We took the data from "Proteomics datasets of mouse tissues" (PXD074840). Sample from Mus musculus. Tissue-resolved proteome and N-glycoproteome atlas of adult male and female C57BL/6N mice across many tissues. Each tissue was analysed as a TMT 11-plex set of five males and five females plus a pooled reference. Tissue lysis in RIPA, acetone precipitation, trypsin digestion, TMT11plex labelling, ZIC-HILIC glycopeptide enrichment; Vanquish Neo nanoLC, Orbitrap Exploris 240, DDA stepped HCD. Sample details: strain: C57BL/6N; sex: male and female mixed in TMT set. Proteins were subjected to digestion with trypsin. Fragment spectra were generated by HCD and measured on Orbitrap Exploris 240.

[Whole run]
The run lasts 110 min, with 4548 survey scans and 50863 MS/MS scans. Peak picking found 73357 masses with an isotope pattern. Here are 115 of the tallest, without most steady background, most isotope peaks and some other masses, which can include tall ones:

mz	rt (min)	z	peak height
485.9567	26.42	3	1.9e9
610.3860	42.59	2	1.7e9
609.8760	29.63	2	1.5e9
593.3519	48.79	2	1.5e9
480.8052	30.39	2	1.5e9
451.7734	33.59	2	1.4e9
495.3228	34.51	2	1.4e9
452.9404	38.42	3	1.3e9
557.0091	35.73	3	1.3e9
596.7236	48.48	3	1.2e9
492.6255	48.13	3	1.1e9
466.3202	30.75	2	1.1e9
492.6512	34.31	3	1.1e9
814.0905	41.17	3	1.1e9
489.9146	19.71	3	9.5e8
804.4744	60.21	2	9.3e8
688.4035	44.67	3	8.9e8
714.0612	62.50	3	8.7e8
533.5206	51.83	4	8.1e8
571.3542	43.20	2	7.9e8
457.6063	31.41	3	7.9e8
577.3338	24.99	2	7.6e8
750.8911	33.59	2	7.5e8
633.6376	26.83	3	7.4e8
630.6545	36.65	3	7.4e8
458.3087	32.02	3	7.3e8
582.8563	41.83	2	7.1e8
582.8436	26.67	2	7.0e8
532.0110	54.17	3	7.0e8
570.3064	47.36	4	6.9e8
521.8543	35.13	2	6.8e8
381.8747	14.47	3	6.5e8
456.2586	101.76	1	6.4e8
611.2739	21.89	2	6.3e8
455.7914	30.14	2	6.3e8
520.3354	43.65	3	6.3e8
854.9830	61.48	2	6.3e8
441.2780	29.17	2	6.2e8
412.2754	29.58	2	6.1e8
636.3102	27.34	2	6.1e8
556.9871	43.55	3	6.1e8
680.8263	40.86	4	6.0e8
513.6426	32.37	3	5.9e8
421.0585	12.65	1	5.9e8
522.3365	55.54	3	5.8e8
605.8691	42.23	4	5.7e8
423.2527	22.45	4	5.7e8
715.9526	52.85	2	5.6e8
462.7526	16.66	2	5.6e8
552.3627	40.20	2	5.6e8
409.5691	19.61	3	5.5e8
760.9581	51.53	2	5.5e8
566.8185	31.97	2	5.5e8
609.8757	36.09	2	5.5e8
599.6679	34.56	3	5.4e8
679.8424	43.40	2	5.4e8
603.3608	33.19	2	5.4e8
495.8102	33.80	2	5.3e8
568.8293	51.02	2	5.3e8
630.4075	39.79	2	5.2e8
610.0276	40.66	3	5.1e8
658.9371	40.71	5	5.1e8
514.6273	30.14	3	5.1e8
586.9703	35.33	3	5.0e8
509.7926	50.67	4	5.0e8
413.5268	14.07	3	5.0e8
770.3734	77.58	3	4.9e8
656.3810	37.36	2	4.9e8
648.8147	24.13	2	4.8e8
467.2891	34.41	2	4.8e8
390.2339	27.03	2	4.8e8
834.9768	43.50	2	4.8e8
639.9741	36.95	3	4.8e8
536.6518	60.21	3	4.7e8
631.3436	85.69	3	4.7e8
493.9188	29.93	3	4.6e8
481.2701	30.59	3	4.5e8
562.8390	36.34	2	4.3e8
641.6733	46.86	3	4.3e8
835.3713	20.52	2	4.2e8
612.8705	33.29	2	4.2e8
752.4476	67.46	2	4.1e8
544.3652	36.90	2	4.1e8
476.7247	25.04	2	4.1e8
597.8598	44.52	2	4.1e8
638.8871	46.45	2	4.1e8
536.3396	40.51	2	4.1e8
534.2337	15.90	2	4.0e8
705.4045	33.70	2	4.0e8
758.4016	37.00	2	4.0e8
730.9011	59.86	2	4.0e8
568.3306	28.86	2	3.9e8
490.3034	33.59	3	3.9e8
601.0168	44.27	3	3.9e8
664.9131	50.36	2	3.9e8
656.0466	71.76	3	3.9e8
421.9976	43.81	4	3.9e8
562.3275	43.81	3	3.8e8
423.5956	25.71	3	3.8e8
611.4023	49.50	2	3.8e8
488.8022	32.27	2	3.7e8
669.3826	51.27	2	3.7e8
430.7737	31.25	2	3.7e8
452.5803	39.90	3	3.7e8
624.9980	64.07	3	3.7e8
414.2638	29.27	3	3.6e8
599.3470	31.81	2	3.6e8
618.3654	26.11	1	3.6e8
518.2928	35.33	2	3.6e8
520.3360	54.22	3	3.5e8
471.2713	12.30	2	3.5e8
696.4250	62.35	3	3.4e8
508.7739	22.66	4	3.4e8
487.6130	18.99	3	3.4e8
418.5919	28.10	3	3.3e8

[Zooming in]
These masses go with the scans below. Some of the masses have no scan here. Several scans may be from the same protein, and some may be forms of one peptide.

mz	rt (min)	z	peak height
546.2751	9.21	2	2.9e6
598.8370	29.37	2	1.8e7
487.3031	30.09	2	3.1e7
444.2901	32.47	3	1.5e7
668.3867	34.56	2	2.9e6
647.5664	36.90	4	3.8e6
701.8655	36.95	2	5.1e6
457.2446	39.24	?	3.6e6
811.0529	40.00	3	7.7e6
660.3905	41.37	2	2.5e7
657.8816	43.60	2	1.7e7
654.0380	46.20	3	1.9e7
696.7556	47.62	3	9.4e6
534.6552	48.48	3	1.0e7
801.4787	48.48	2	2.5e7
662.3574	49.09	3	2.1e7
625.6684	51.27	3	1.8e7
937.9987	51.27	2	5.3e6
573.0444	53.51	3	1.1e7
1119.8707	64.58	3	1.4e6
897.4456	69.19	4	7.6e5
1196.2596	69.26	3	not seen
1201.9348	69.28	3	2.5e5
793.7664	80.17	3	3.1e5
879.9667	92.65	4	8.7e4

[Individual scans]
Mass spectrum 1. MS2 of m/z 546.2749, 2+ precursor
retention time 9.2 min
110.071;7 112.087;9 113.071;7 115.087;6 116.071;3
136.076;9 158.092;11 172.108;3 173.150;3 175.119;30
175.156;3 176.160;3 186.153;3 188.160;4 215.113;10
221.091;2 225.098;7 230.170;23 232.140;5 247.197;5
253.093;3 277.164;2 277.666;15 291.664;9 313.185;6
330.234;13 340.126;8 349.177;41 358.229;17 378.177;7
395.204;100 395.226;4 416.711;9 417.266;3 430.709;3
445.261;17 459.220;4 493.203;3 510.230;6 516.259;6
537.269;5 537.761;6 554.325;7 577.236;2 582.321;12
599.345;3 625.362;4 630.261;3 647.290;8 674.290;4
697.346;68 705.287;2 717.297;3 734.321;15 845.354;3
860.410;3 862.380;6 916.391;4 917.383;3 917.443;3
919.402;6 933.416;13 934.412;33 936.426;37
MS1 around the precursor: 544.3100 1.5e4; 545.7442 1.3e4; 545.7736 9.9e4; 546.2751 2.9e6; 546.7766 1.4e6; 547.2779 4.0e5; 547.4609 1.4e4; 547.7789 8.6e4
Labelled peaks: 110.071: imm H, 112.087: imm R-NH3, 136.076: imm Y, 158.092: y1-NH3, 175.119: y1, 215.113: y2-NH3, 221.091: YG internal, 225.098: SH internal, 230.170: cleaved tag, 232.140: y2, 253.093: HD internal, 330.234: a1, 340.126: SHD internal, 349.177: b4++, 358.229: b1, 378.177: y3-NH3, 395.204: y3, 417.266: a2, 430.709: b5++, 445.261: b2, 459.220: b6++, 493.203: y4-NH3, 510.230: y4, 537.269: precursor-H2O++, 537.761: precursor-NH3++, 554.325: a3, 582.321: b3, 630.261: y5-NH3, 647.290: y5, 697.346: b4, 717.297: y6-NH3, 734.321: y6, 860.410: b5
Potential peptides: {"(+229.16)-QSHDYGR": "99%"}
Source protein: Aldehyde dehydrogenase, dimeric NADP-preferring (Aldh3a1, P47739)

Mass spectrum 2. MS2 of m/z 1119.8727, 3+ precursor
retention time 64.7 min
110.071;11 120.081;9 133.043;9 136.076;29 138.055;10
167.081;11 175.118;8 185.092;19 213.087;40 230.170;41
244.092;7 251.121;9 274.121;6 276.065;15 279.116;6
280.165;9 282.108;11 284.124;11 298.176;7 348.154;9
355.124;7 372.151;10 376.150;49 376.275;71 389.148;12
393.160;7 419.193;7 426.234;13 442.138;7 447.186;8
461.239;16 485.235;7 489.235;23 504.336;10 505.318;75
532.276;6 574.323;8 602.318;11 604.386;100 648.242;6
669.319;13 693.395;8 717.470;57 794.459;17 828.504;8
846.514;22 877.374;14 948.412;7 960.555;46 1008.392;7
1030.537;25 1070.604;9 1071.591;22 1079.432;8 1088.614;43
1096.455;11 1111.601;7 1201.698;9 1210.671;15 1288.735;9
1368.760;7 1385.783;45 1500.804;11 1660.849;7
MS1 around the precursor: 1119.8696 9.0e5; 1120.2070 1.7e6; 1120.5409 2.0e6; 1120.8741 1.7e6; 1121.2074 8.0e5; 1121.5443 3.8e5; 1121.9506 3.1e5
Labelled peaks: 120.081: imm F, 133.043: imm C(cam), 136.076: imm Y, 167.081: PS-H2O internal, 185.092: PS internal, 213.087: PD internal, 230.170: cleaved tag, 244.092: NE internal, 251.121: a2, 274.121: LC(+57.02) internal, 276.065: C(+57.02)D internal, 279.116: b2, 280.165: PSI-H2O internal, 284.124: APD internal, 298.176: PSI internal, 372.151: QNE internal, 376.150: PDY internal, 376.275: y1, 389.148: LC(+57.02)D internal, 393.160: b3, 426.234: PSIQ internal, 447.186: APDY internal, 485.235: IQNE internal, 489.235: PDYI internal, 505.318: y2, 602.318: PDYIL internal, 604.386: y3, 648.242: b6-NH3, 669.319: PSIQNE internal, 693.395: y10++, 717.470: y4, 828.504: y5-H2O, 846.514: y5, 960.555: y6, 1008.392: b9-NH3, 1070.604: y7-H2O, 1071.591: y7-NH3, 1079.432: b10-NH3, 1088.614: y7, 1096.455: b10, 1201.698: y8, 1288.735: y9, 1368.760: y10-NH3, 1385.783: y10, 1500.804: y11, 1660.849: y12
Potential peptides: {"FMNSGQTC(+57.02)VAPDYILC(+57.02)DPSIQNEIVEK(+229.16)": "99%"}
Source protein: Aldehyde dehydrogenase, dimeric NADP-preferring (Aldh3a1, P47739)

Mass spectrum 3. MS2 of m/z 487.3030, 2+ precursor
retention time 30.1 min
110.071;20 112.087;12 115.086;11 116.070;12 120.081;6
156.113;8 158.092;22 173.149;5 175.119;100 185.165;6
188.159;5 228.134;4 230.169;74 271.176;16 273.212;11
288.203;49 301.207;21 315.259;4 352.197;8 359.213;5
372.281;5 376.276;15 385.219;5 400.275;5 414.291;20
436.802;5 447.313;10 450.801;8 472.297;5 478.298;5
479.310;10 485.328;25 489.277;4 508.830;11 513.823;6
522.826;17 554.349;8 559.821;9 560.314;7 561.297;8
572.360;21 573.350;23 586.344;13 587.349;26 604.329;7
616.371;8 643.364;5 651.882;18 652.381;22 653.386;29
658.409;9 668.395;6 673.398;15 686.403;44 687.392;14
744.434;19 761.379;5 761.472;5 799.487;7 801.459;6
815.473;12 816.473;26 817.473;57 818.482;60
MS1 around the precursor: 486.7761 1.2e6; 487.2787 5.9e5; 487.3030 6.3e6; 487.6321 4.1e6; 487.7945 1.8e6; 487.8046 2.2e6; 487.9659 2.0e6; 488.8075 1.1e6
Labelled peaks: 112.087: imm R-NH3, 158.092: y1-NH3, 175.119: y1, 230.169: cleaved tag, 271.176: y2-NH3, 273.212: a1, 288.203: y2, 301.207: b1, 385.219: y3-NH3, 414.291: b2, 478.298: precursor-H2O++, 485.328: b3, 489.277: y4, 554.349: b4-H2O, 560.314: y5, 572.360: b4, 658.409: a5, 668.395: b5-H2O, 673.398: y6, 686.403: b5, 799.487: b6
Potential peptides: {"(+229.16)-ALASNLR": "99%"}
Source protein: Aldehyde dehydrogenase, dimeric NADP-preferring (Aldh3a1, P47739)

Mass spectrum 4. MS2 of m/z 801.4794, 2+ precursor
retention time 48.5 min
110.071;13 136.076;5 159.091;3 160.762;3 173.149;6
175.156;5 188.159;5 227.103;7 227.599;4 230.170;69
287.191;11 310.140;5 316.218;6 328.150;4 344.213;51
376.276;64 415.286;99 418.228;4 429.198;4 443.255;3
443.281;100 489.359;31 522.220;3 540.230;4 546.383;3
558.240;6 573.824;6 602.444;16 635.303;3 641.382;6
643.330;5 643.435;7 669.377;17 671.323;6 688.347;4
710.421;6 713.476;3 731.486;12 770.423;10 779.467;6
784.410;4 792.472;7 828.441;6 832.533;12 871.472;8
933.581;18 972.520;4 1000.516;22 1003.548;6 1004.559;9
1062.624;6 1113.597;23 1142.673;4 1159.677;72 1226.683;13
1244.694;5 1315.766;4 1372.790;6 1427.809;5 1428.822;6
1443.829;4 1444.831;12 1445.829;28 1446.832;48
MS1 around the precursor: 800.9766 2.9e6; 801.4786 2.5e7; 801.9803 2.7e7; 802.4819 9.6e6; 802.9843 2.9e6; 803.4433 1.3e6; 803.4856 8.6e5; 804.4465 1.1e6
Labelled peaks: 227.103: PE internal, 230.170: cleaved tag, 287.191: b1, 310.140: PET-H2O internal, 316.218: a2, 328.150: PET internal, 344.213: b2, 376.276: y1, 415.286: a3, 429.198: PETT internal, 443.281: b3, 489.359: y2, 558.240: PETTE internal, 602.444: y3, 641.382: a5, 669.377: b5, 671.323: PETTEL internal, 713.476: y4-H2O, 731.486: y4, 770.423: b6, 792.472: precursor-H2O++, 832.533: y5, 871.472: b7, 933.581: y6, 972.520: a8, 1000.516: b8, 1062.624: y7, 1113.597: b9, 1159.677: y8, 1226.683: b10, 1315.766: y10
Potential peptides: {"(+229.16)-GGVPETTELLK(+229.16)": "99%"}
Source protein: Aldehyde dehydrogenase, dimeric NADP-preferring (Aldh3a1, P47739)

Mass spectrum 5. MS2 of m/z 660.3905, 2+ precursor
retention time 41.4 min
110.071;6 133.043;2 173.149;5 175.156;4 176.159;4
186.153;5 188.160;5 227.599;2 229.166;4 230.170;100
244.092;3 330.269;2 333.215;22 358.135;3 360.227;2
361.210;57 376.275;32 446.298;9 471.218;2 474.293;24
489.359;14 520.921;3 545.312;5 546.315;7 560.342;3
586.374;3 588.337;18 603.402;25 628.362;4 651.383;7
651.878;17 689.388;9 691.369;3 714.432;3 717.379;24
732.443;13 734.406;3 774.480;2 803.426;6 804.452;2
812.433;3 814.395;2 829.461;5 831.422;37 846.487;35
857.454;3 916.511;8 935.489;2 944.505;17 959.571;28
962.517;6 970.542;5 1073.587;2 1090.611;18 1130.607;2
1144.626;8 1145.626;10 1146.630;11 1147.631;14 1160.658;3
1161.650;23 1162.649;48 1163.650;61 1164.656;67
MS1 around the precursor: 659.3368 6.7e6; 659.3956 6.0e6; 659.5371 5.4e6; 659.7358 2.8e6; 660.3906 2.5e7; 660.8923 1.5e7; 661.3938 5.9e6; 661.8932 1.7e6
Labelled peaks: 230.170: cleaved tag, 244.092: NE internal, 333.215: a1, 358.135: NEN internal, 361.210: b1, 376.275: y1, 446.298: a2, 471.218: INEN internal, 474.293: b2, 489.359: y2, 560.342: a3, 586.374: y3-NH3, 588.337: b3, 603.402: y3, 651.383: precursor-H2O++, 651.878: precursor-NH3++, 689.388: a4, 714.432: y4-H2O, 717.379: b4, 732.443: y4, 803.426: a5, 814.395: b5-NH3, 829.461: y5-NH3, 831.422: b5, 846.487: y5, 916.511: a6, 944.505: b6, 959.571: y6
Potential peptides: {"(+229.16)-MINENLK(+229.16)": "99%"}
Source protein: Aldehyde dehydrogenase, dimeric NADP-preferring (Aldh3a1, P47739)

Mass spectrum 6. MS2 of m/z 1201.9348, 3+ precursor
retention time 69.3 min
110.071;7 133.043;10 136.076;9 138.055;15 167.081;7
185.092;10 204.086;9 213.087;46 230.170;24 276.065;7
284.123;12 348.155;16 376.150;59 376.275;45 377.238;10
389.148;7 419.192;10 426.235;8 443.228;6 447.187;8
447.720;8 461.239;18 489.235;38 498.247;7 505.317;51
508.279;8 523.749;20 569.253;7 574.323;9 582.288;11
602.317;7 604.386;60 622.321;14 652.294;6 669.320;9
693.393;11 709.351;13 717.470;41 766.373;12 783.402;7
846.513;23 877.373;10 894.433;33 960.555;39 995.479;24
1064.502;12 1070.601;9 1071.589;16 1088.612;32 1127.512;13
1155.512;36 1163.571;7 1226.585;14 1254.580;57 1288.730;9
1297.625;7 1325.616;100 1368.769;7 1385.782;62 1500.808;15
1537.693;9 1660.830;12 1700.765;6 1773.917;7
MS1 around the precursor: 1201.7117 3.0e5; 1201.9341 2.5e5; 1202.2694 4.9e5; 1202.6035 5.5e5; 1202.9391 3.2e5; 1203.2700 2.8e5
Labelled peaks: 133.043: imm C(cam), 136.076: imm Y, 185.092: AP(+15.99) internal, 213.087: DP internal, 230.170: cleaved tag, 276.065: C(+57.02)D internal, 376.275: y1, 377.238: b1, 389.148: LC(+57.02)D internal, 426.235: PSIQ internal, 443.228: SIQN internal, 505.317: y2, 508.279: b2, 604.386: y3, 622.321: b3, 669.320: PSIQNE internal, 693.393: y10++, 709.351: b4, 717.470: y4, 766.373: b5, 846.513: y5, 894.433: b6, 960.555: y6, 995.479: b7, 1070.601: y7-H2O, 1071.589: y7-NH3, 1088.612: y7, 1127.512: a8, 1155.512: b8, 1226.585: a9, 1254.580: b9, 1288.730: y9, 1297.625: a10, 1325.616: b10, 1385.782: y10, 1500.808: y11, 1660.830: y12, 1773.917: y13
Potential peptides: {"(+229.16)-FMNSGQTC(+57.02)VAP(+15.99)DYILC(+57.02)DPSIQNEIVEK(+229.16) with an M+1 precursor": "90%"}
Source protein: Aldehyde dehydrogenase, dimeric NADP-preferring (Aldh3a1, P47739)

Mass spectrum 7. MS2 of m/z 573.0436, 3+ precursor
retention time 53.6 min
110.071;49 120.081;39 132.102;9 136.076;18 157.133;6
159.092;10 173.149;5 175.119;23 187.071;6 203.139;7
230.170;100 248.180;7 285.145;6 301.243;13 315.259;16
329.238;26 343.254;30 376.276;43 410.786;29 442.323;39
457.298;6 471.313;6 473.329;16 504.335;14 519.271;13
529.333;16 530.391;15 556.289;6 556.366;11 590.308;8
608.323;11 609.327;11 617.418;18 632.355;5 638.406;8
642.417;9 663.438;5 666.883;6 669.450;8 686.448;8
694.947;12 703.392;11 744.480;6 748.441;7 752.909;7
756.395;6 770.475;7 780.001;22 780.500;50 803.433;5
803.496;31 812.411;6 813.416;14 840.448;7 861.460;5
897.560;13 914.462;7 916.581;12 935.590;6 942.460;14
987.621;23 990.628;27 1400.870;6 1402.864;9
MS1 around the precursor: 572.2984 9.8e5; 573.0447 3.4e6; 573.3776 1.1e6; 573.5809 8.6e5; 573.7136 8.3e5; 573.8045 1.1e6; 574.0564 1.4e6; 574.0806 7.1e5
Labelled peaks: 230.170: cleaved tag, 301.243: a1, 329.238: b1, 376.276: y1, 410.786: y3++, 442.323: b2, 556.366: b3, 638.406: y7++, 669.450: b4, 694.947: y8++, 897.560: b6, 935.590: y4
Potential peptides: {"(+229.16)-VINLIDSK(+229.16)K(+229.16)": "99%"}
Source protein: Aldehyde dehydrogenase, dimeric NADP-preferring (Aldh3a1, P47739)

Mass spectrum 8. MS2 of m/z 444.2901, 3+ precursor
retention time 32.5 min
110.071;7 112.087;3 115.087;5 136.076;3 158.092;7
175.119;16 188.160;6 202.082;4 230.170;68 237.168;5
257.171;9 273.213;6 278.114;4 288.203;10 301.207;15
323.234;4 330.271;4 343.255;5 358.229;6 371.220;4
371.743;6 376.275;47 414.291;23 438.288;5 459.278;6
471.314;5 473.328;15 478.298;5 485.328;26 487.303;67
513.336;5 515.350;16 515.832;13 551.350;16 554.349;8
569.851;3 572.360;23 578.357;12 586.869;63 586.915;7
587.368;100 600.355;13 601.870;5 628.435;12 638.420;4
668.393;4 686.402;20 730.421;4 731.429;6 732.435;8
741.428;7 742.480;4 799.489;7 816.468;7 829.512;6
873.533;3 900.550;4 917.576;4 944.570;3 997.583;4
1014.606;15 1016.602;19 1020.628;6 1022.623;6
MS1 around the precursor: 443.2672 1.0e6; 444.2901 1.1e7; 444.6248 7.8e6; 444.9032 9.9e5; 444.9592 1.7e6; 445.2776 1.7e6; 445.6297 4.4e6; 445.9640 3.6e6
Against scan 3, the neutral mass is about 357.26 Da heavier. Shared peaks include that scan's b1, b2, b3, b4, b5 and b6. Moved by the same mass: that scan's y5 to 917.576 (y6 here).
Labelled peaks: 112.087: imm R-NH3, 230.170: cleaved tag, 273.213: a1, 301.207: b1, 323.234: y3++, 371.743: y4-NH3++, 376.275: y1, 414.291: b2, 438.288: precursor-H2O+++, 478.298: b7++, 485.328: b3, 515.350: y2-NH3, 515.832: y7++, 554.349: b4-H2O, 572.360: b4, 628.435: y3-NH3, 668.393: b5-H2O, 686.402: b5, 742.480: y4-NH3, 799.489: b6, 829.512: y5-NH3, 900.550: y6-NH3, 917.576: y6
Potential peptides: {"(+229.16)-ALASNLRK(+229.16)": "99%"}
Source protein: Aldehyde dehydrogenase, dimeric NADP-preferring (Aldh3a1, P47739)

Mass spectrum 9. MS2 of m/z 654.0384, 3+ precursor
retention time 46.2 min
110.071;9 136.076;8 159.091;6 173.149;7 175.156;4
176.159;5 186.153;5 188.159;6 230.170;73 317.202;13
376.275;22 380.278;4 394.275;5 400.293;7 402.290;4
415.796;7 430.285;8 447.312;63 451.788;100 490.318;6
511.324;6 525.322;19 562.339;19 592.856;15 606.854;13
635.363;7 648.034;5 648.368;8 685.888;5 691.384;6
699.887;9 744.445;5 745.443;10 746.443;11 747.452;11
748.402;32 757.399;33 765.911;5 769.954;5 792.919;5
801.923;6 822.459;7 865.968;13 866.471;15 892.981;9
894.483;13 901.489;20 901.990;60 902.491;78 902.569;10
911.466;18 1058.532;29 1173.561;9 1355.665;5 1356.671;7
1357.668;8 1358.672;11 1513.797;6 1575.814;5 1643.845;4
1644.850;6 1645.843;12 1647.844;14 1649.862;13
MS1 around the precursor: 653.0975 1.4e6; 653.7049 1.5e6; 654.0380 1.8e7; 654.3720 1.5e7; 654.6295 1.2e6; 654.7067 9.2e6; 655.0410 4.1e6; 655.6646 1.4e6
Labelled peaks: 136.076: imm Y, 230.170: cleaved tag, 317.202: b1, 376.275: y1, 394.275: b3++, 402.290: a2, 430.285: b2, 447.312: y2, 451.788: b4++, 525.322: b5++, 562.339: y3, 606.854: b6++, 635.363: b7++, 648.034: precursor-H2O+++, 648.368: precursor-NH3+++, 691.384: y4, 699.887: b8++, 748.402: y5, 757.399: b9++, 765.911: y9++, 792.919: b10++, 822.459: y10++, 902.569: b4, 911.466: y6, 1058.532: y7, 1173.561: y8, 1513.797: b9
Potential peptides: {"(+229.16)-SLK(+229.16)DFYGEDAK(+229.16)": "99%"}
Source protein: Aldehyde dehydrogenase, dimeric NADP-preferring (Aldh3a1, P47739)

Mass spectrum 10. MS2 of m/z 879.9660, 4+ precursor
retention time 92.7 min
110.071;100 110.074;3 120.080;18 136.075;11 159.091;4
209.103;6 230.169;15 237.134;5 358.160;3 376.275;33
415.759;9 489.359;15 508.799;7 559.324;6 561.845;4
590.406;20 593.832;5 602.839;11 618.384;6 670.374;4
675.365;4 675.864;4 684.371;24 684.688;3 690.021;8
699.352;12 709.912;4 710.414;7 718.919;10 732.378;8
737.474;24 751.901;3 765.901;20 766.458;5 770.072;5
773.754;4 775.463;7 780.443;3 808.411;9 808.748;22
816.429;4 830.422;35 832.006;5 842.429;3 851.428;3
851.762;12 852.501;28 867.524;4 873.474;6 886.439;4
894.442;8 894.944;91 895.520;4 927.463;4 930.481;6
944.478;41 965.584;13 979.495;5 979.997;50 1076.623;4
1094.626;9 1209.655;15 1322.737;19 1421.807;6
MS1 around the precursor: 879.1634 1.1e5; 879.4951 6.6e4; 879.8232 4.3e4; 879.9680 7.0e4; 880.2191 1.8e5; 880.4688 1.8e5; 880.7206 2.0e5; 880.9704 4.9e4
Labelled peaks: 110.071: imm H, 120.080: imm F, 136.075: imm Y, 159.091: imm W, 209.103: AH internal, 230.169: cleaved tag, 237.134: HV internal, 358.160: EEV internal, 376.275: y1, 415.759: b3++, 489.359: y2, 508.799: b4++, 559.324: b5++, 590.406: y3, 593.832: b6-H2O++, 602.839: b6++, 675.365: b7-H2O++, 675.864: b7-H2O++ isotope, 684.371: b7++, 699.352: b13+++, 732.378: b14+++, 737.474: y4, 765.901: b8++, 770.072: b15+++, 808.411: b16+++, 808.748: b16+++ isotope, 830.422: b9++, 851.428: b17+++, 852.501: y5, 886.439: b10-NH3++, 894.944: b10++, 927.463: b19+++, 944.478: b11++, 965.584: y6, 979.997: b12++, 1076.623: y7-H2O, 1094.626: y7, 1209.655: y8, 1322.737: y9, 1421.807: y10
Potential peptides: {"(+229.16)-K(+229.16)NEWTSYYEEVAHVLDEIDFTIK(+229.16)": "99%"}
Source protein: Aldehyde dehydrogenase, dimeric NADP-preferring (Aldh3a1, P47739)

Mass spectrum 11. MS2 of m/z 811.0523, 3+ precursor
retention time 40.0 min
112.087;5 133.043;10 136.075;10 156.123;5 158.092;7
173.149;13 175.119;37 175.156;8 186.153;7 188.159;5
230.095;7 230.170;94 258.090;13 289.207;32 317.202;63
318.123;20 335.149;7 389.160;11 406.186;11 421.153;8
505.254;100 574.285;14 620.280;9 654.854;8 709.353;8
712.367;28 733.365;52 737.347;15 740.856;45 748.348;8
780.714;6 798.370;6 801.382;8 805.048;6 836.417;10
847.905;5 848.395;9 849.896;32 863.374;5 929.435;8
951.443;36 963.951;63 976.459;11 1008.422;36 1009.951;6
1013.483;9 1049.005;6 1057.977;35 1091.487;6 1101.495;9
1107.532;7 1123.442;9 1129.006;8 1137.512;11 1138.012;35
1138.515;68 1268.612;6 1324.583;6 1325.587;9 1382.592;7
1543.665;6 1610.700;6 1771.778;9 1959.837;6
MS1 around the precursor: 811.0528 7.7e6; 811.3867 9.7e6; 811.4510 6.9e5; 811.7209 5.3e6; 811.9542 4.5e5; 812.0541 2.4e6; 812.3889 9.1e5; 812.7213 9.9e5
Labelled peaks: 112.087: imm R-NH3, 133.043: imm C(cam), 136.075: imm Y, 158.092: y1-NH3, 175.119: y1, 230.095: PC(+57.02)-CO internal, 230.170: cleaved tag, 258.090: PC(+57.02) internal, 289.207: a1, 317.202: b1, 318.123: y2-NH3, 335.149: y2, 389.160: y3-NH3, 406.186: y3, 421.153: PC(+57.02)Y internal, 505.254: y4, 574.285: b3, 620.280: y5, 654.854: b7++, 709.353: a4, 712.367: b8++, 733.365: y6, 737.347: b4, 740.856: y10++, 748.348: DK(+229.16)DC(+57.02) internal, 798.370: y11++, 805.048: precursor-H2O+++, 836.417: b5, 847.905: y12++, 848.395: y7, 849.896: b10++, 929.435: y13++, 951.443: b6, 963.951: b12++, 1008.422: y8, 1013.483: b13++, 1049.005: b14++, 1057.977: y15++, 1123.442: y9
Potential peptides: {"(+229.16)-SPC(+57.02)YVDK(+229.16)DC(+57.02)DLDVAC(+57.02)R": "99%"}
Source protein: Aldehyde dehydrogenase, dimeric NADP-preferring (Aldh3a1, P47739)

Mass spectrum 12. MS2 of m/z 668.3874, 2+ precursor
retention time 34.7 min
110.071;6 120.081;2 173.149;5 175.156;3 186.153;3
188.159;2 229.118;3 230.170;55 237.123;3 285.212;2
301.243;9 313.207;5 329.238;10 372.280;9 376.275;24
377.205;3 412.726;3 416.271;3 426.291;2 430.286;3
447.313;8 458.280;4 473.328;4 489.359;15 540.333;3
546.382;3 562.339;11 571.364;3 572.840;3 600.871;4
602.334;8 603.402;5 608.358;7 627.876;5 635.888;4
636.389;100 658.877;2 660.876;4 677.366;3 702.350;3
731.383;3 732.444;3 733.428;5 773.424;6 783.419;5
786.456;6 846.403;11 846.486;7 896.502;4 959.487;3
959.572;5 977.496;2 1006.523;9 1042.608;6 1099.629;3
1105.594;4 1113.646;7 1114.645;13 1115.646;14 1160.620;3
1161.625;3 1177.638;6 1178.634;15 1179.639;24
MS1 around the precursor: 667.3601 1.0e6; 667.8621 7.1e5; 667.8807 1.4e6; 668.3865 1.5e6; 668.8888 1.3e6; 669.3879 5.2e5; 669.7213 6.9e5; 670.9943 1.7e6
Compared with scan 5, the neutral mass is about 15.99 Da heavier. Recurring here: scan 5's y1, y2, y3, y4, y5 and y6. Moved by the same mass: scan 5's b1 to 377.205.
Labelled peaks: 230.170: cleaved tag, 376.275: y1, 377.205: b1, 426.291: b2-CH4SO, 489.359: y2, 540.333: b3-CH4SO, 603.402: y3, 636.389: precursor-CH4SO++, 732.444: y4, 783.419: b5-CH4SO, 846.486: y5, 896.502: b6-CH4SO, 959.572: y6
Potential peptides: {"(+229.16)-M(+15.99)INENLK(+229.16)": "90%"}
Source protein: Aldehyde dehydrogenase, dimeric NADP-preferring (Aldh3a1, P47739)
Likely co-fragmented peptide: (+229.16)-VSADEDLK(+229.16)/2 at m/z 667.88, with 416.271: b2, 602.334: b4, 733.428: y4, 846.403: b6, 959.487: b7, 1006.523: y7

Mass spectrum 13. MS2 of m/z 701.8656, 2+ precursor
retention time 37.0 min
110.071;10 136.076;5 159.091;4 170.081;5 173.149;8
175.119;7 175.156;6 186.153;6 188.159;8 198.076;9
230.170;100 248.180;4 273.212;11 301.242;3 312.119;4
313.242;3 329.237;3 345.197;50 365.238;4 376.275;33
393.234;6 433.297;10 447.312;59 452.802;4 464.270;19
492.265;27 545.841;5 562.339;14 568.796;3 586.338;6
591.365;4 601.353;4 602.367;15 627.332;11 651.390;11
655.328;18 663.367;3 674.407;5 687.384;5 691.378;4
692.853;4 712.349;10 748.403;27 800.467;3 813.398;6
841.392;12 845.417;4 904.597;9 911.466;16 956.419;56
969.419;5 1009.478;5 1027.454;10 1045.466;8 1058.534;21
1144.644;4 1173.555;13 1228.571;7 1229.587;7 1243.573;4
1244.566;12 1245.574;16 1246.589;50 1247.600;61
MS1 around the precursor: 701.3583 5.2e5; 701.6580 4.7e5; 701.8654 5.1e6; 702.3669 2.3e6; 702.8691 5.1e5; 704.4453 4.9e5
Against scan 9, this peptide measures about 557.38 Da lighter. Recurring here: that scan's y1, y2, y3, y4, y5, y6 and y7. Moved by the same mass: scan 9's b4 to 345.197 (b1 here), b9 to 956.419 (b6 here).
Labelled peaks: 136.076: imm Y, 230.170: cleaved tag, 345.197: b1, 376.275: y1, 447.312: y2, 464.270: a2, 492.265: b2, 562.339: y3, 627.332: a3, 655.328: b3, 691.378: y4, 712.349: b4, 748.403: y5, 813.398: a5, 841.392: b5, 911.466: y6, 956.419: b6, 1027.454: b7, 1058.534: y7
Potential peptides: {"(+229.16)-DFYGEDAK(+229.16)": "99%"}
Source protein: Aldehyde dehydrogenase, dimeric NADP-preferring (Aldh3a1, P47739)

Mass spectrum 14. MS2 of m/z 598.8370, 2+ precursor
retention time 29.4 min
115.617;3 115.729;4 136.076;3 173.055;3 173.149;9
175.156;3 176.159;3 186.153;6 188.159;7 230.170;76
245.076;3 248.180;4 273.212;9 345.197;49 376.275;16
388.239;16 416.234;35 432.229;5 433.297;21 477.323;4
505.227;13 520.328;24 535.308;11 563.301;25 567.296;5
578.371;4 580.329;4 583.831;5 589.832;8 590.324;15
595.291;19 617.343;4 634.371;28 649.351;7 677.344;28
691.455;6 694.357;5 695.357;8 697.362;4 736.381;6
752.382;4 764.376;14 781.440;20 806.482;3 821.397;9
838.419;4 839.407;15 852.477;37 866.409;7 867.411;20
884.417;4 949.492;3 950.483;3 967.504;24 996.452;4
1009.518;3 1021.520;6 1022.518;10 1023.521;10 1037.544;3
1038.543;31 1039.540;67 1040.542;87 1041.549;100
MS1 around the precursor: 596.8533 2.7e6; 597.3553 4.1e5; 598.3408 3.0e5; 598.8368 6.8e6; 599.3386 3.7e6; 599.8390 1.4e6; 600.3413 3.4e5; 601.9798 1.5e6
Labelled peaks: 230.170: cleaved tag, 345.197: b1, 376.275: y1, 388.239: a2, 416.234: b2, 433.297: y2, 520.328: y3, 535.308: a3, 563.301: b3, 589.832: precursor-H2O++, 590.324: precursor-NH3++, 617.343: y4-NH3, 634.371: y4, 649.351: a4, 677.344: b4, 736.381: a5, 764.376: b5, 781.440: y5, 821.397: b6, 852.477: y6
Potential peptides: {"(+229.16)-DAFNSGK(+229.16)": "99%"}
Source protein: Aldehyde dehydrogenase, dimeric NADP-preferring (Aldh3a1, P47739)

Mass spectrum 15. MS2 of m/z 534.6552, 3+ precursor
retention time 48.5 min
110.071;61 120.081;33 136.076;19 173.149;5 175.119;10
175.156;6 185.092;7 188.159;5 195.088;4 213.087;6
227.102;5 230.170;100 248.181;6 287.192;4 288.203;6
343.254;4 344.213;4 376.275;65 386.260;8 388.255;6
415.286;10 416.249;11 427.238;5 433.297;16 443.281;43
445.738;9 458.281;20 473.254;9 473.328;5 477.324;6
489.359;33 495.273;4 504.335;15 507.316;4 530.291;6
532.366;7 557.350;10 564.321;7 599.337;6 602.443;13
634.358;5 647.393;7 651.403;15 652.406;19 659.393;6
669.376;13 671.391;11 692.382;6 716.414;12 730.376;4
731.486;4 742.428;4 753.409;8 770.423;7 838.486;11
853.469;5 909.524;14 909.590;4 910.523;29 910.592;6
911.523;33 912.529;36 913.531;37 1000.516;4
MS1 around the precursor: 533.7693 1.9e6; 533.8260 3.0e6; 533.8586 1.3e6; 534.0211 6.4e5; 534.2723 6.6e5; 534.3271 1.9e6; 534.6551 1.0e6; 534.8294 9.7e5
The same neutral mass as scan 4, in a different charge state and at about the same time. Recurring here: scan 4's b3, b5, b6, b8, y1, y2, y3 and y4.
Labelled peaks: 230.170: cleaved tag, 287.192: b1, 344.213: b2, 376.275: y1, 415.286: a3, 443.281: b3, 489.359: y2, 602.443: y3, 669.376: b5, 731.486: y4, 742.428: a6, 770.423: b6, 853.469: b7-H2O, 1000.516: b8
Potential peptides: {"(+229.16)-GGVPETTELLK(+229.16)": "99%"}
Source protein: Aldehyde dehydrogenase, dimeric NADP-preferring (Aldh3a1, P47739)

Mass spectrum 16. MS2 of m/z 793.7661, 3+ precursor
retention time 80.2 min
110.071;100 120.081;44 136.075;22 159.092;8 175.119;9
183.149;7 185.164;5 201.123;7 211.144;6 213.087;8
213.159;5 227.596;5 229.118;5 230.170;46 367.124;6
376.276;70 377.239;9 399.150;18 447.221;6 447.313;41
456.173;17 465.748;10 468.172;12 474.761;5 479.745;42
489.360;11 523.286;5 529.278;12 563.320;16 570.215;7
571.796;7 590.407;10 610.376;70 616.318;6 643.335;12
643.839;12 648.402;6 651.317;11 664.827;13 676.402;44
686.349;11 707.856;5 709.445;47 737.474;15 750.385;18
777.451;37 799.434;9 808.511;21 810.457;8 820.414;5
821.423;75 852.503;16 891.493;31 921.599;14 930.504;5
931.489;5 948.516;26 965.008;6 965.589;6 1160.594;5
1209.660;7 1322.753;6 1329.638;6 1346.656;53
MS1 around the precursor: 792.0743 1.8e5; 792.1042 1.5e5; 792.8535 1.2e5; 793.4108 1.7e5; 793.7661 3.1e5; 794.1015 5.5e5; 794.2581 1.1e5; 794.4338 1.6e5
Relative to scan 10, this peptide measures about 1137.56 Da lighter. Shared peaks include that scan's y1, y2, y3, y4, y5, y6 and y8.
Labelled peaks: 110.071: imm H, 120.081: imm F, 136.075: imm Y, 185.164: VL-CO internal, 201.123: EV-CO internal, 213.159: VL internal, 229.118: EV internal, 230.170: cleaved tag, 376.276: y1, 479.745: b6++, 489.360: y2, 529.278: b7++, 590.407: y3, 643.335: b9++, 643.839: b9++ isotope, 651.317: b3, 707.856: b10++, 737.474: y4, 750.385: b4, 821.423: b5, 852.503: y5, 965.589: y6, 1209.660: y8
Potential peptides: {"(+229.16)-YEEVAHVLDEIDFTIK(+229.16)": "99%"}
Source protein: Aldehyde dehydrogenase, dimeric NADP-preferring (Aldh3a1, P47739)

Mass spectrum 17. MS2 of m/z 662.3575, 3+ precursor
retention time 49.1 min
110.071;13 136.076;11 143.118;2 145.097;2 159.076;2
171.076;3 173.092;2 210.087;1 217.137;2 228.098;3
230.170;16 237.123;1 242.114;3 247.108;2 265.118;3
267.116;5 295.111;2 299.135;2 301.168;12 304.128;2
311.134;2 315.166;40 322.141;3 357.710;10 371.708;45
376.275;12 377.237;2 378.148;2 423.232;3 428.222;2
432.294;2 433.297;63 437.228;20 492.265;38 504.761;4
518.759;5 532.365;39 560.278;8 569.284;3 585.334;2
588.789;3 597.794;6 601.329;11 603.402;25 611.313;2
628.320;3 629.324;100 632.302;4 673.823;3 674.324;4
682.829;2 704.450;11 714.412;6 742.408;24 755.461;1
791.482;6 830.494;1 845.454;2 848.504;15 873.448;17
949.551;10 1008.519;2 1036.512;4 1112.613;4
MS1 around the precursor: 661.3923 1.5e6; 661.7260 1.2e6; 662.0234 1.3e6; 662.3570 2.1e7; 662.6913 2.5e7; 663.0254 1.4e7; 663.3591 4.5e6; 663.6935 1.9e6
Labelled peaks: 110.071: imm H, 136.076: imm Y, 145.097: TA-CO internal, 159.076: TG internal, 173.092: TA internal, 230.170: cleaved tag, 237.123: YT-CO internal, 247.108: YT-H2O internal, 265.118: YT internal, 267.116: MY-CO internal, 295.111: MY internal, 304.128: YTG-H2O internal, 315.166: b3++, 322.141: YTG internal, 371.708: b4++, 376.275: y1, 377.237: b1, 428.222: b5-H2O++, 433.297: y2, 437.228: b5++, 492.265: b2, 518.759: b6++, 532.365: y3, 560.278: b7-H2O++, 569.284: b7++, 588.789: b8-H2O++, 597.794: b8++, 601.329: a3, 603.402: y4, 611.313: b3-H2O, 629.324: b3, 632.302: b9-H2O++, 682.829: b10-H2O++, 704.450: y5, 714.412: a4, 742.408: b4, 791.482: y6, 830.494: y7-H2O, 845.454: a5, 848.504: y7, 873.448: b5, 949.551: y8, 1008.519: a6, 1036.512: b6, 1112.613: y9
Potential peptides: {"(+229.16)-FDHIMYTGSTAVGK(+229.16)": "99%"}
Source protein: Aldehyde dehydrogenase, dimeric NADP-preferring (Aldh3a1, P47739)

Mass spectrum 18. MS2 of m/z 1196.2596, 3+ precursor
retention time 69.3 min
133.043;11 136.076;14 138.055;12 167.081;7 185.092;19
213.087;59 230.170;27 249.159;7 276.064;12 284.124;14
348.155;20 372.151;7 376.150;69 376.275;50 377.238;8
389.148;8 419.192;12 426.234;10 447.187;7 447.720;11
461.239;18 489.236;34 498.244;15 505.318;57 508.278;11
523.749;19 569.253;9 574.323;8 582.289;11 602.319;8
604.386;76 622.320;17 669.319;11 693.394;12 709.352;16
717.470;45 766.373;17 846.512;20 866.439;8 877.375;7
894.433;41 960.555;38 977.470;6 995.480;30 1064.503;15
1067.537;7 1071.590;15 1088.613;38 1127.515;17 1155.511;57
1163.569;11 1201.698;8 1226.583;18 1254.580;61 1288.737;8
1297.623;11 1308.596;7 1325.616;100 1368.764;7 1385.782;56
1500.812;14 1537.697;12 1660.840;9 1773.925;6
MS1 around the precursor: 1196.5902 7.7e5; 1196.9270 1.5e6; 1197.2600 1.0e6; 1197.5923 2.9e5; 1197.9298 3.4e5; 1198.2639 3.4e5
Compared with scan 2, this peptide measures about 229.16 Da heavier. Shared peaks include that scan's y6, y7, y8, y9, y10, y10++, y11 and y12. Shifted by that mass: scan 2's b2 to 508.278, b3 to 622.320, b10 to 1325.616.
Labelled peaks: 133.043: imm C(cam), 136.076: imm Y, 167.081: PS-H2O internal, 185.092: PS internal, 213.087: PD internal, 230.170: cleaved tag, 276.064: C(+57.02)D internal, 284.124: APD internal, 372.151: QNE internal, 376.150: PDY internal, 376.275: y1, 377.238: b1, 389.148: LC(+57.02)D internal, 426.234: PSIQ internal, 447.187: APDY internal, 489.236: PDYI internal, 505.318: y2, 508.278: b2, 602.319: PDYIL internal, 604.386: y3, 622.320: b3, 669.319: PSIQNE internal, 693.394: y10++, 709.352: b4, 717.470: y4, 766.373: b5, 846.512: y5, 866.439: a6, 894.433: b6, 960.555: y6, 977.470: b7-H2O, 995.480: b7, 1071.590: y7-NH3, 1088.613: y7, 1127.515: a8, 1155.511: b8, 1201.698: y8, 1226.583: a9, 1254.580: b9, 1288.737: y9, 1297.623: a10, 1308.596: b10-NH3, 1325.616: b10, 1368.764: y10-NH3, 1385.782: y10, 1500.812: y11, 1537.697: b12, 1660.840: y12, 1773.925: y13
Potential peptides: {"(+229.16)-FMNSGQTC(+57.02)VAPDYILC(+57.02)DPSIQNEIVEK(+229.16)": "99%"}
Source protein: Aldehyde dehydrogenase, dimeric NADP-preferring (Aldh3a1, P47739)

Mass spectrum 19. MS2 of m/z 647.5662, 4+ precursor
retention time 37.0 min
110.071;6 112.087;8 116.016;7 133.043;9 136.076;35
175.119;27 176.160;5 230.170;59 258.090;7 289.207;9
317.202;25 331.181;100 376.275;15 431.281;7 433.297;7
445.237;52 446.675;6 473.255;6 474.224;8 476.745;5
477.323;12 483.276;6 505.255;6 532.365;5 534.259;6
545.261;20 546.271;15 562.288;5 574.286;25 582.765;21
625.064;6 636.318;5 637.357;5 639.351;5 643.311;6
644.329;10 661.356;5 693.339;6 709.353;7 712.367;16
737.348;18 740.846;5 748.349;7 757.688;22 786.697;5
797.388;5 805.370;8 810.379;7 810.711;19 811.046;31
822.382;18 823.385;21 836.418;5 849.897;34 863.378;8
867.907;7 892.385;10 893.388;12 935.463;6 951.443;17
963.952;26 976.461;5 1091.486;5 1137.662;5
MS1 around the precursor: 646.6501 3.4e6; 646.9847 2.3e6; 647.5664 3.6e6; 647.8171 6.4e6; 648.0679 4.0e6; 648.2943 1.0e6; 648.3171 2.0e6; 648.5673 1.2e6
Compared with scan 11, this peptide measures about 156.10 Da heavier. Recurring here: that scan's b3, b4, b5, b6, b8++, b10++, b12++ and y1. Shifted by that mass: scan 11's y3 to 562.288 (y4 here), y4 to 661.356 (y5 here).
Labelled peaks: 112.087: imm R-NH3, 133.043: imm C(cam), 136.076: imm Y, 175.119: y1, 230.170: cleaved tag, 258.090: PC(+57.02) internal, 289.207: a1, 317.202: b1, 331.181: y5++, 445.237: y7++, 474.224: y3-NH3, 545.261: y4-NH3, 546.271: y11+++, 562.288: y4, 574.286: b3, 582.765: y9++, 643.311: precursor-NH3++++, 644.329: y5-NH3, 661.356: y5, 709.353: a4, 712.367: b8++, 737.348: b4, 748.349: DK(+229.16)DC(+57.02) internal, 757.688: y16+++, 836.418: b5, 849.897: b10++, 867.907: y12-NH3++, 951.443: b6, 963.952: b12++
Potential peptides: {"(+229.16)-SPC(+57.02)YVDK(+229.16)DC(+57.02)DLDVAC(+57.02)RR": "99%"}
Source protein: Aldehyde dehydrogenase, dimeric NADP-preferring (Aldh3a1, P47739)

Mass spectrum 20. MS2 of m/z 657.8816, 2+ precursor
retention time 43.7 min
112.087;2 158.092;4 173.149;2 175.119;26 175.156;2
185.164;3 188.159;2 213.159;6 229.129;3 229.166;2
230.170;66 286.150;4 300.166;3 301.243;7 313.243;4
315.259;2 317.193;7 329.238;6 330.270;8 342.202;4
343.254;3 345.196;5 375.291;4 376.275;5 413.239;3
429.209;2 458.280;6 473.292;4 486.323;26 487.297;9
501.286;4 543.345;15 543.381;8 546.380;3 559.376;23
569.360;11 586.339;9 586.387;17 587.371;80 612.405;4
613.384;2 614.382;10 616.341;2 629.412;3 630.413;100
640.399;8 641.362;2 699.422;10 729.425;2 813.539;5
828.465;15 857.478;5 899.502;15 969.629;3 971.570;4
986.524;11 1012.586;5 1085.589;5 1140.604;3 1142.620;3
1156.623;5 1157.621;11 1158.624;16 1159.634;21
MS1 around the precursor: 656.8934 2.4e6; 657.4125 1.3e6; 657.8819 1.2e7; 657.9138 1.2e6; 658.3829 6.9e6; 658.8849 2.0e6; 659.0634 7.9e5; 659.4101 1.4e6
Labelled peaks: 112.087: imm R-NH3, 158.092: y1-NH3, 175.119: y1, 230.170: cleaved tag, 286.150: y2-NH3, 301.243: a1, 329.238: b1, 458.280: b2, 487.297: y4, 586.339: b3, 616.341: y5, 699.422: b4, 729.425: y6, 828.465: b5, 857.478: y7, 899.502: b6, 986.524: y8, 1012.586: b7
Potential peptides: {"(+229.16)-VEQLEALQR": "99%"}
Source protein: Aldehyde dehydrogenase, dimeric NADP-preferring (Aldh3a1, P47739)

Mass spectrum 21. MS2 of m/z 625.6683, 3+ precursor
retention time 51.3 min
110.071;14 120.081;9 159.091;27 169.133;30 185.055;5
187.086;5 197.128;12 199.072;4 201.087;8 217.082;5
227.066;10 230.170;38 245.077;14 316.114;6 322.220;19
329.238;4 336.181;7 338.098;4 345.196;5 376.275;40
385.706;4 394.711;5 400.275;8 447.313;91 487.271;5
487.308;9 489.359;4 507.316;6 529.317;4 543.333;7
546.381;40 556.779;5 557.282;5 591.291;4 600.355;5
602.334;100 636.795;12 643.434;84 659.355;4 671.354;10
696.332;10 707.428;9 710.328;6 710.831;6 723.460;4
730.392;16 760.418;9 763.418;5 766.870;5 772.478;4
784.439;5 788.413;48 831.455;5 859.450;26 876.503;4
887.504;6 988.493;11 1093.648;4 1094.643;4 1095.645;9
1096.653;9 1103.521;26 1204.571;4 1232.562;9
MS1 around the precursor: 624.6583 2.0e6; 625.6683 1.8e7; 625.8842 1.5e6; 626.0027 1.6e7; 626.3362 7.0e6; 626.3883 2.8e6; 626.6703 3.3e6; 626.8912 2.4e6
Labelled peaks: 159.091: imm W, 169.133: PV-CO internal, 197.128: PV internal, 201.087: AE internal, 217.082: ED-CO internal, 227.066: ED-H2O internal, 230.170: cleaved tag, 245.077: ED internal, 316.114: AED internal, 322.220: y4++, 376.275: y1, 400.275: b2, 447.313: y2, 487.308: b3, 546.381: y3, 602.334: b4, 643.434: y4, 760.418: a5, 772.478: y5, 788.413: b5, 831.455: a6, 859.450: b6, 887.504: y6, 988.493: b7, 1103.521: b8, 1204.571: a9, 1232.562: b9
Potential peptides: {"(+229.16)-GLSDWAEDEPVAK(+229.16)": "99%"}
Source protein: Aldehyde dehydrogenase, dimeric NADP-preferring (Aldh3a1, P47739)

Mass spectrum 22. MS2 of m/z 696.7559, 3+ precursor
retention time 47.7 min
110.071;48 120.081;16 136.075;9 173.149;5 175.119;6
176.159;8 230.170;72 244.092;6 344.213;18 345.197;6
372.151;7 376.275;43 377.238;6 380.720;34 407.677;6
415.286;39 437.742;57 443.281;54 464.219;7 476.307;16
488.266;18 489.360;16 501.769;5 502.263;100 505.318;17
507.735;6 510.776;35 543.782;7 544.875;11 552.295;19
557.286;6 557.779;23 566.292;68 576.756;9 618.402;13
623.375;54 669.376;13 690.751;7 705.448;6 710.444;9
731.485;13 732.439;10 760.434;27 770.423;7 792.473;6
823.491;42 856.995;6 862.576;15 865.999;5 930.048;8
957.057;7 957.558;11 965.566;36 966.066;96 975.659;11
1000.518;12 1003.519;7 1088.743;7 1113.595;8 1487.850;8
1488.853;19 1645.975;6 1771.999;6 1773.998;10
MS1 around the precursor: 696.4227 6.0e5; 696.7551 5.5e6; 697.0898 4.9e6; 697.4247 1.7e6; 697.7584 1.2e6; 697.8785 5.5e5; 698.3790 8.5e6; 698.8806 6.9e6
Compared with scan 4, the neutral mass is about 486.30 Da heavier. Recurring here: that scan's b2, b3, b5, b6, b8, b9 and y1. Moved by the same mass: that scan's y2 to 975.659 (y4 here), y3 to 1088.743 (y5 here), y8 to 1645.975 (y10 here).
Labelled peaks: 230.170: cleaved tag, 344.213: b2, 376.275: y1, 415.286: a3, 443.281: b3, 505.318: y2, 544.875: y5++, 669.376: b5, 690.751: precursor-H2O+++, 710.444: y8++, 770.423: b6, 792.473: b11++, 823.491: y10++, 856.995: b12++, 862.576: y3, 975.659: y4, 1000.518: b8, 1088.743: y5, 1113.595: b9, 1645.975: y10
Potential peptides: {"(+229.16)-GGVPETTELLK(+229.16)EK(+229.16)": "99%"}
Source protein: Aldehyde dehydrogenase, dimeric NADP-preferring (Aldh3a1, P47739)

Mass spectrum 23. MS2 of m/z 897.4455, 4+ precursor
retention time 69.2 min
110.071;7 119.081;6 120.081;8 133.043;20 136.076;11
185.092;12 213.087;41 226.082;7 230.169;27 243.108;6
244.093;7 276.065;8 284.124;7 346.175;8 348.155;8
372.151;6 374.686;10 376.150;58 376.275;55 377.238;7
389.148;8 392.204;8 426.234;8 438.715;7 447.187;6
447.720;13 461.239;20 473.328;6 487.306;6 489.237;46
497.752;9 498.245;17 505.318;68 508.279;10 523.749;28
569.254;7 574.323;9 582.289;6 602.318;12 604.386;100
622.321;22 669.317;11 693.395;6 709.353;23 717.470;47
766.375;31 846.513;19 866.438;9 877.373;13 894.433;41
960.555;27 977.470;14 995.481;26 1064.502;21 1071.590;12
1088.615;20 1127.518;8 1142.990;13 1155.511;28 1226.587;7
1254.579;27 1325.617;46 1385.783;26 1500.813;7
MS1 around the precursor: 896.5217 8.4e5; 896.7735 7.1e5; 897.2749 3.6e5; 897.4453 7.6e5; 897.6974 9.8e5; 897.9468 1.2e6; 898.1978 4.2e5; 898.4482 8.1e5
Same neutral mass as scan 18, at another charge and at about the same time. The peaks in common include that scan's y3, y4, y5, y6, y7, y10, y10++ and y11.
Labelled peaks: 120.081: imm F, 133.043: imm C(cam), 136.076: imm Y, 185.092: PS internal, 213.087: PD internal, 226.082: NE-H2O internal, 230.169: cleaved tag, 243.108: QN internal, 244.093: NE internal, 276.065: C(+57.02)D internal, 284.124: APD internal, 372.151: QNE internal, 376.150: PDY internal, 376.275: y1, 377.238: b1, 389.148: LC(+57.02)D internal, 426.234: PSIQ internal, 447.187: APDY internal, 487.306: y2-H2O, 489.237: PDYI internal, 505.318: y2, 508.279: b2, 602.318: PDYIL internal, 604.386: y3, 622.321: b3, 669.317: PSIQNE internal, 693.395: y10++, 709.353: b4, 717.470: y4, 766.375: b5, 846.513: y5, 866.438: a6, 894.433: b6, 960.555: y6, 977.470: b7-H2O, 995.481: b7, 1071.590: y7-NH3, 1088.615: y7, 1127.518: a8, 1155.511: b8, 1226.587: a9, 1254.579: b9, 1325.617: b10, 1385.783: y10, 1500.813: y11
Potential peptides: {"(+229.16)-FMNSGQTC(+57.02)VAPDYILC(+57.02)DPSIQNEIVEK(+229.16)": "99%"}
Source protein: Aldehyde dehydrogenase, dimeric NADP-preferring (Aldh3a1, P47739)

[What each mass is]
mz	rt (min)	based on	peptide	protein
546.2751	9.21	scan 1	(+229.16)-QSHDYGR	Aldh3a1
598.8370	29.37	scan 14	(+229.16)-DAFNSGK(+229.16)	Aldh3a1
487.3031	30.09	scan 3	(+229.16)-ALASNLR	Aldh3a1
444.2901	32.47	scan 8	(+229.16)-ALASNLRK(+229.16)	Aldh3a1
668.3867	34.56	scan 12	(+229.16)-M(+15.99)INENLK(+229.16)	Aldh3a1
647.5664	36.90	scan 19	(+229.16)-SPC(+57.02)YVDK(+229.16)DC(+57.02)DLDVAC(+57.02)RR	Aldh3a1
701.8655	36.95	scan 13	(+229.16)-DFYGEDAK(+229.16)	Aldh3a1
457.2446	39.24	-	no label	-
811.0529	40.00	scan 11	(+229.16)-SPC(+57.02)YVDK(+229.16)DC(+57.02)DLDVAC(+57.02)R	Aldh3a1
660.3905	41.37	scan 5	(+229.16)-MINENLK(+229.16)	Aldh3a1
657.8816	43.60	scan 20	(+229.16)-VEQLEALQR	Aldh3a1
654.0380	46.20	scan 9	(+229.16)-SLK(+229.16)DFYGEDAK(+229.16)	Aldh3a1
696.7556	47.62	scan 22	(+229.16)-GGVPETTELLK(+229.16)EK(+229.16)	Aldh3a1
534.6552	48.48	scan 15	(+229.16)-GGVPETTELLK(+229.16)	Aldh3a1
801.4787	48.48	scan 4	(+229.16)-GGVPETTELLK(+229.16)	Aldh3a1
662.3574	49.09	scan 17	(+229.16)-FDHIMYTGSTAVGK(+229.16)	Aldh3a1
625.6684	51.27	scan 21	(+229.16)-GLSDWAEDEPVAK(+229.16)	Aldh3a1
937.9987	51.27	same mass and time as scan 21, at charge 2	(+229.16)-GLSDWAEDEPVAK(+229.16)	Aldh3a1
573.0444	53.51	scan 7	(+229.16)-VINLIDSK(+229.16)K(+229.16)	Aldh3a1
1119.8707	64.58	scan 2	FMNSGQTC(+57.02)VAPDYILC(+57.02)DPSIQNEIVEK(+229.16)	Aldh3a1
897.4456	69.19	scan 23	(+229.16)-FMNSGQTC(+57.02)VAPDYILC(+57.02)DPSIQNEIVEK(+229.16)	Aldh3a1
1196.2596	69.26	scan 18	(+229.16)-FMNSGQTC(+57.02)VAPDYILC(+57.02)DPSIQNEIVEK(+229.16)	Aldh3a1
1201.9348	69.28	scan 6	(+229.16)-FMNSGQTC(+57.02)VAP(+15.99)DYILC(+57.02)DPSIQNEIVEK(+229.16) with an M+1 precursor	Aldh3a1
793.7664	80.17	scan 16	(+229.16)-YEEVAHVLDEIDFTIK(+229.16)	Aldh3a1
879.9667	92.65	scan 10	(+229.16)-K(+229.16)NEWTSYYEEVAHVLDEIDFTIK(+229.16)	Aldh3a1

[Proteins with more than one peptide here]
- Scans 1, 2, 3, 4, 5, 6, 7, 8, 9, 10, 11, 12, 13, 14, 15, 16, 17, 18, 19, 20, 21, 22 and 23: 18 peptides of Aldehyde dehydrogenase, dimeric NADP-preferring (Aldh3a1, P47739). These scans cover residues 13-19, 27-42, 47-89, 168-194, 215-231, 237-263, 267-284 and 294-302 of its 453 residues.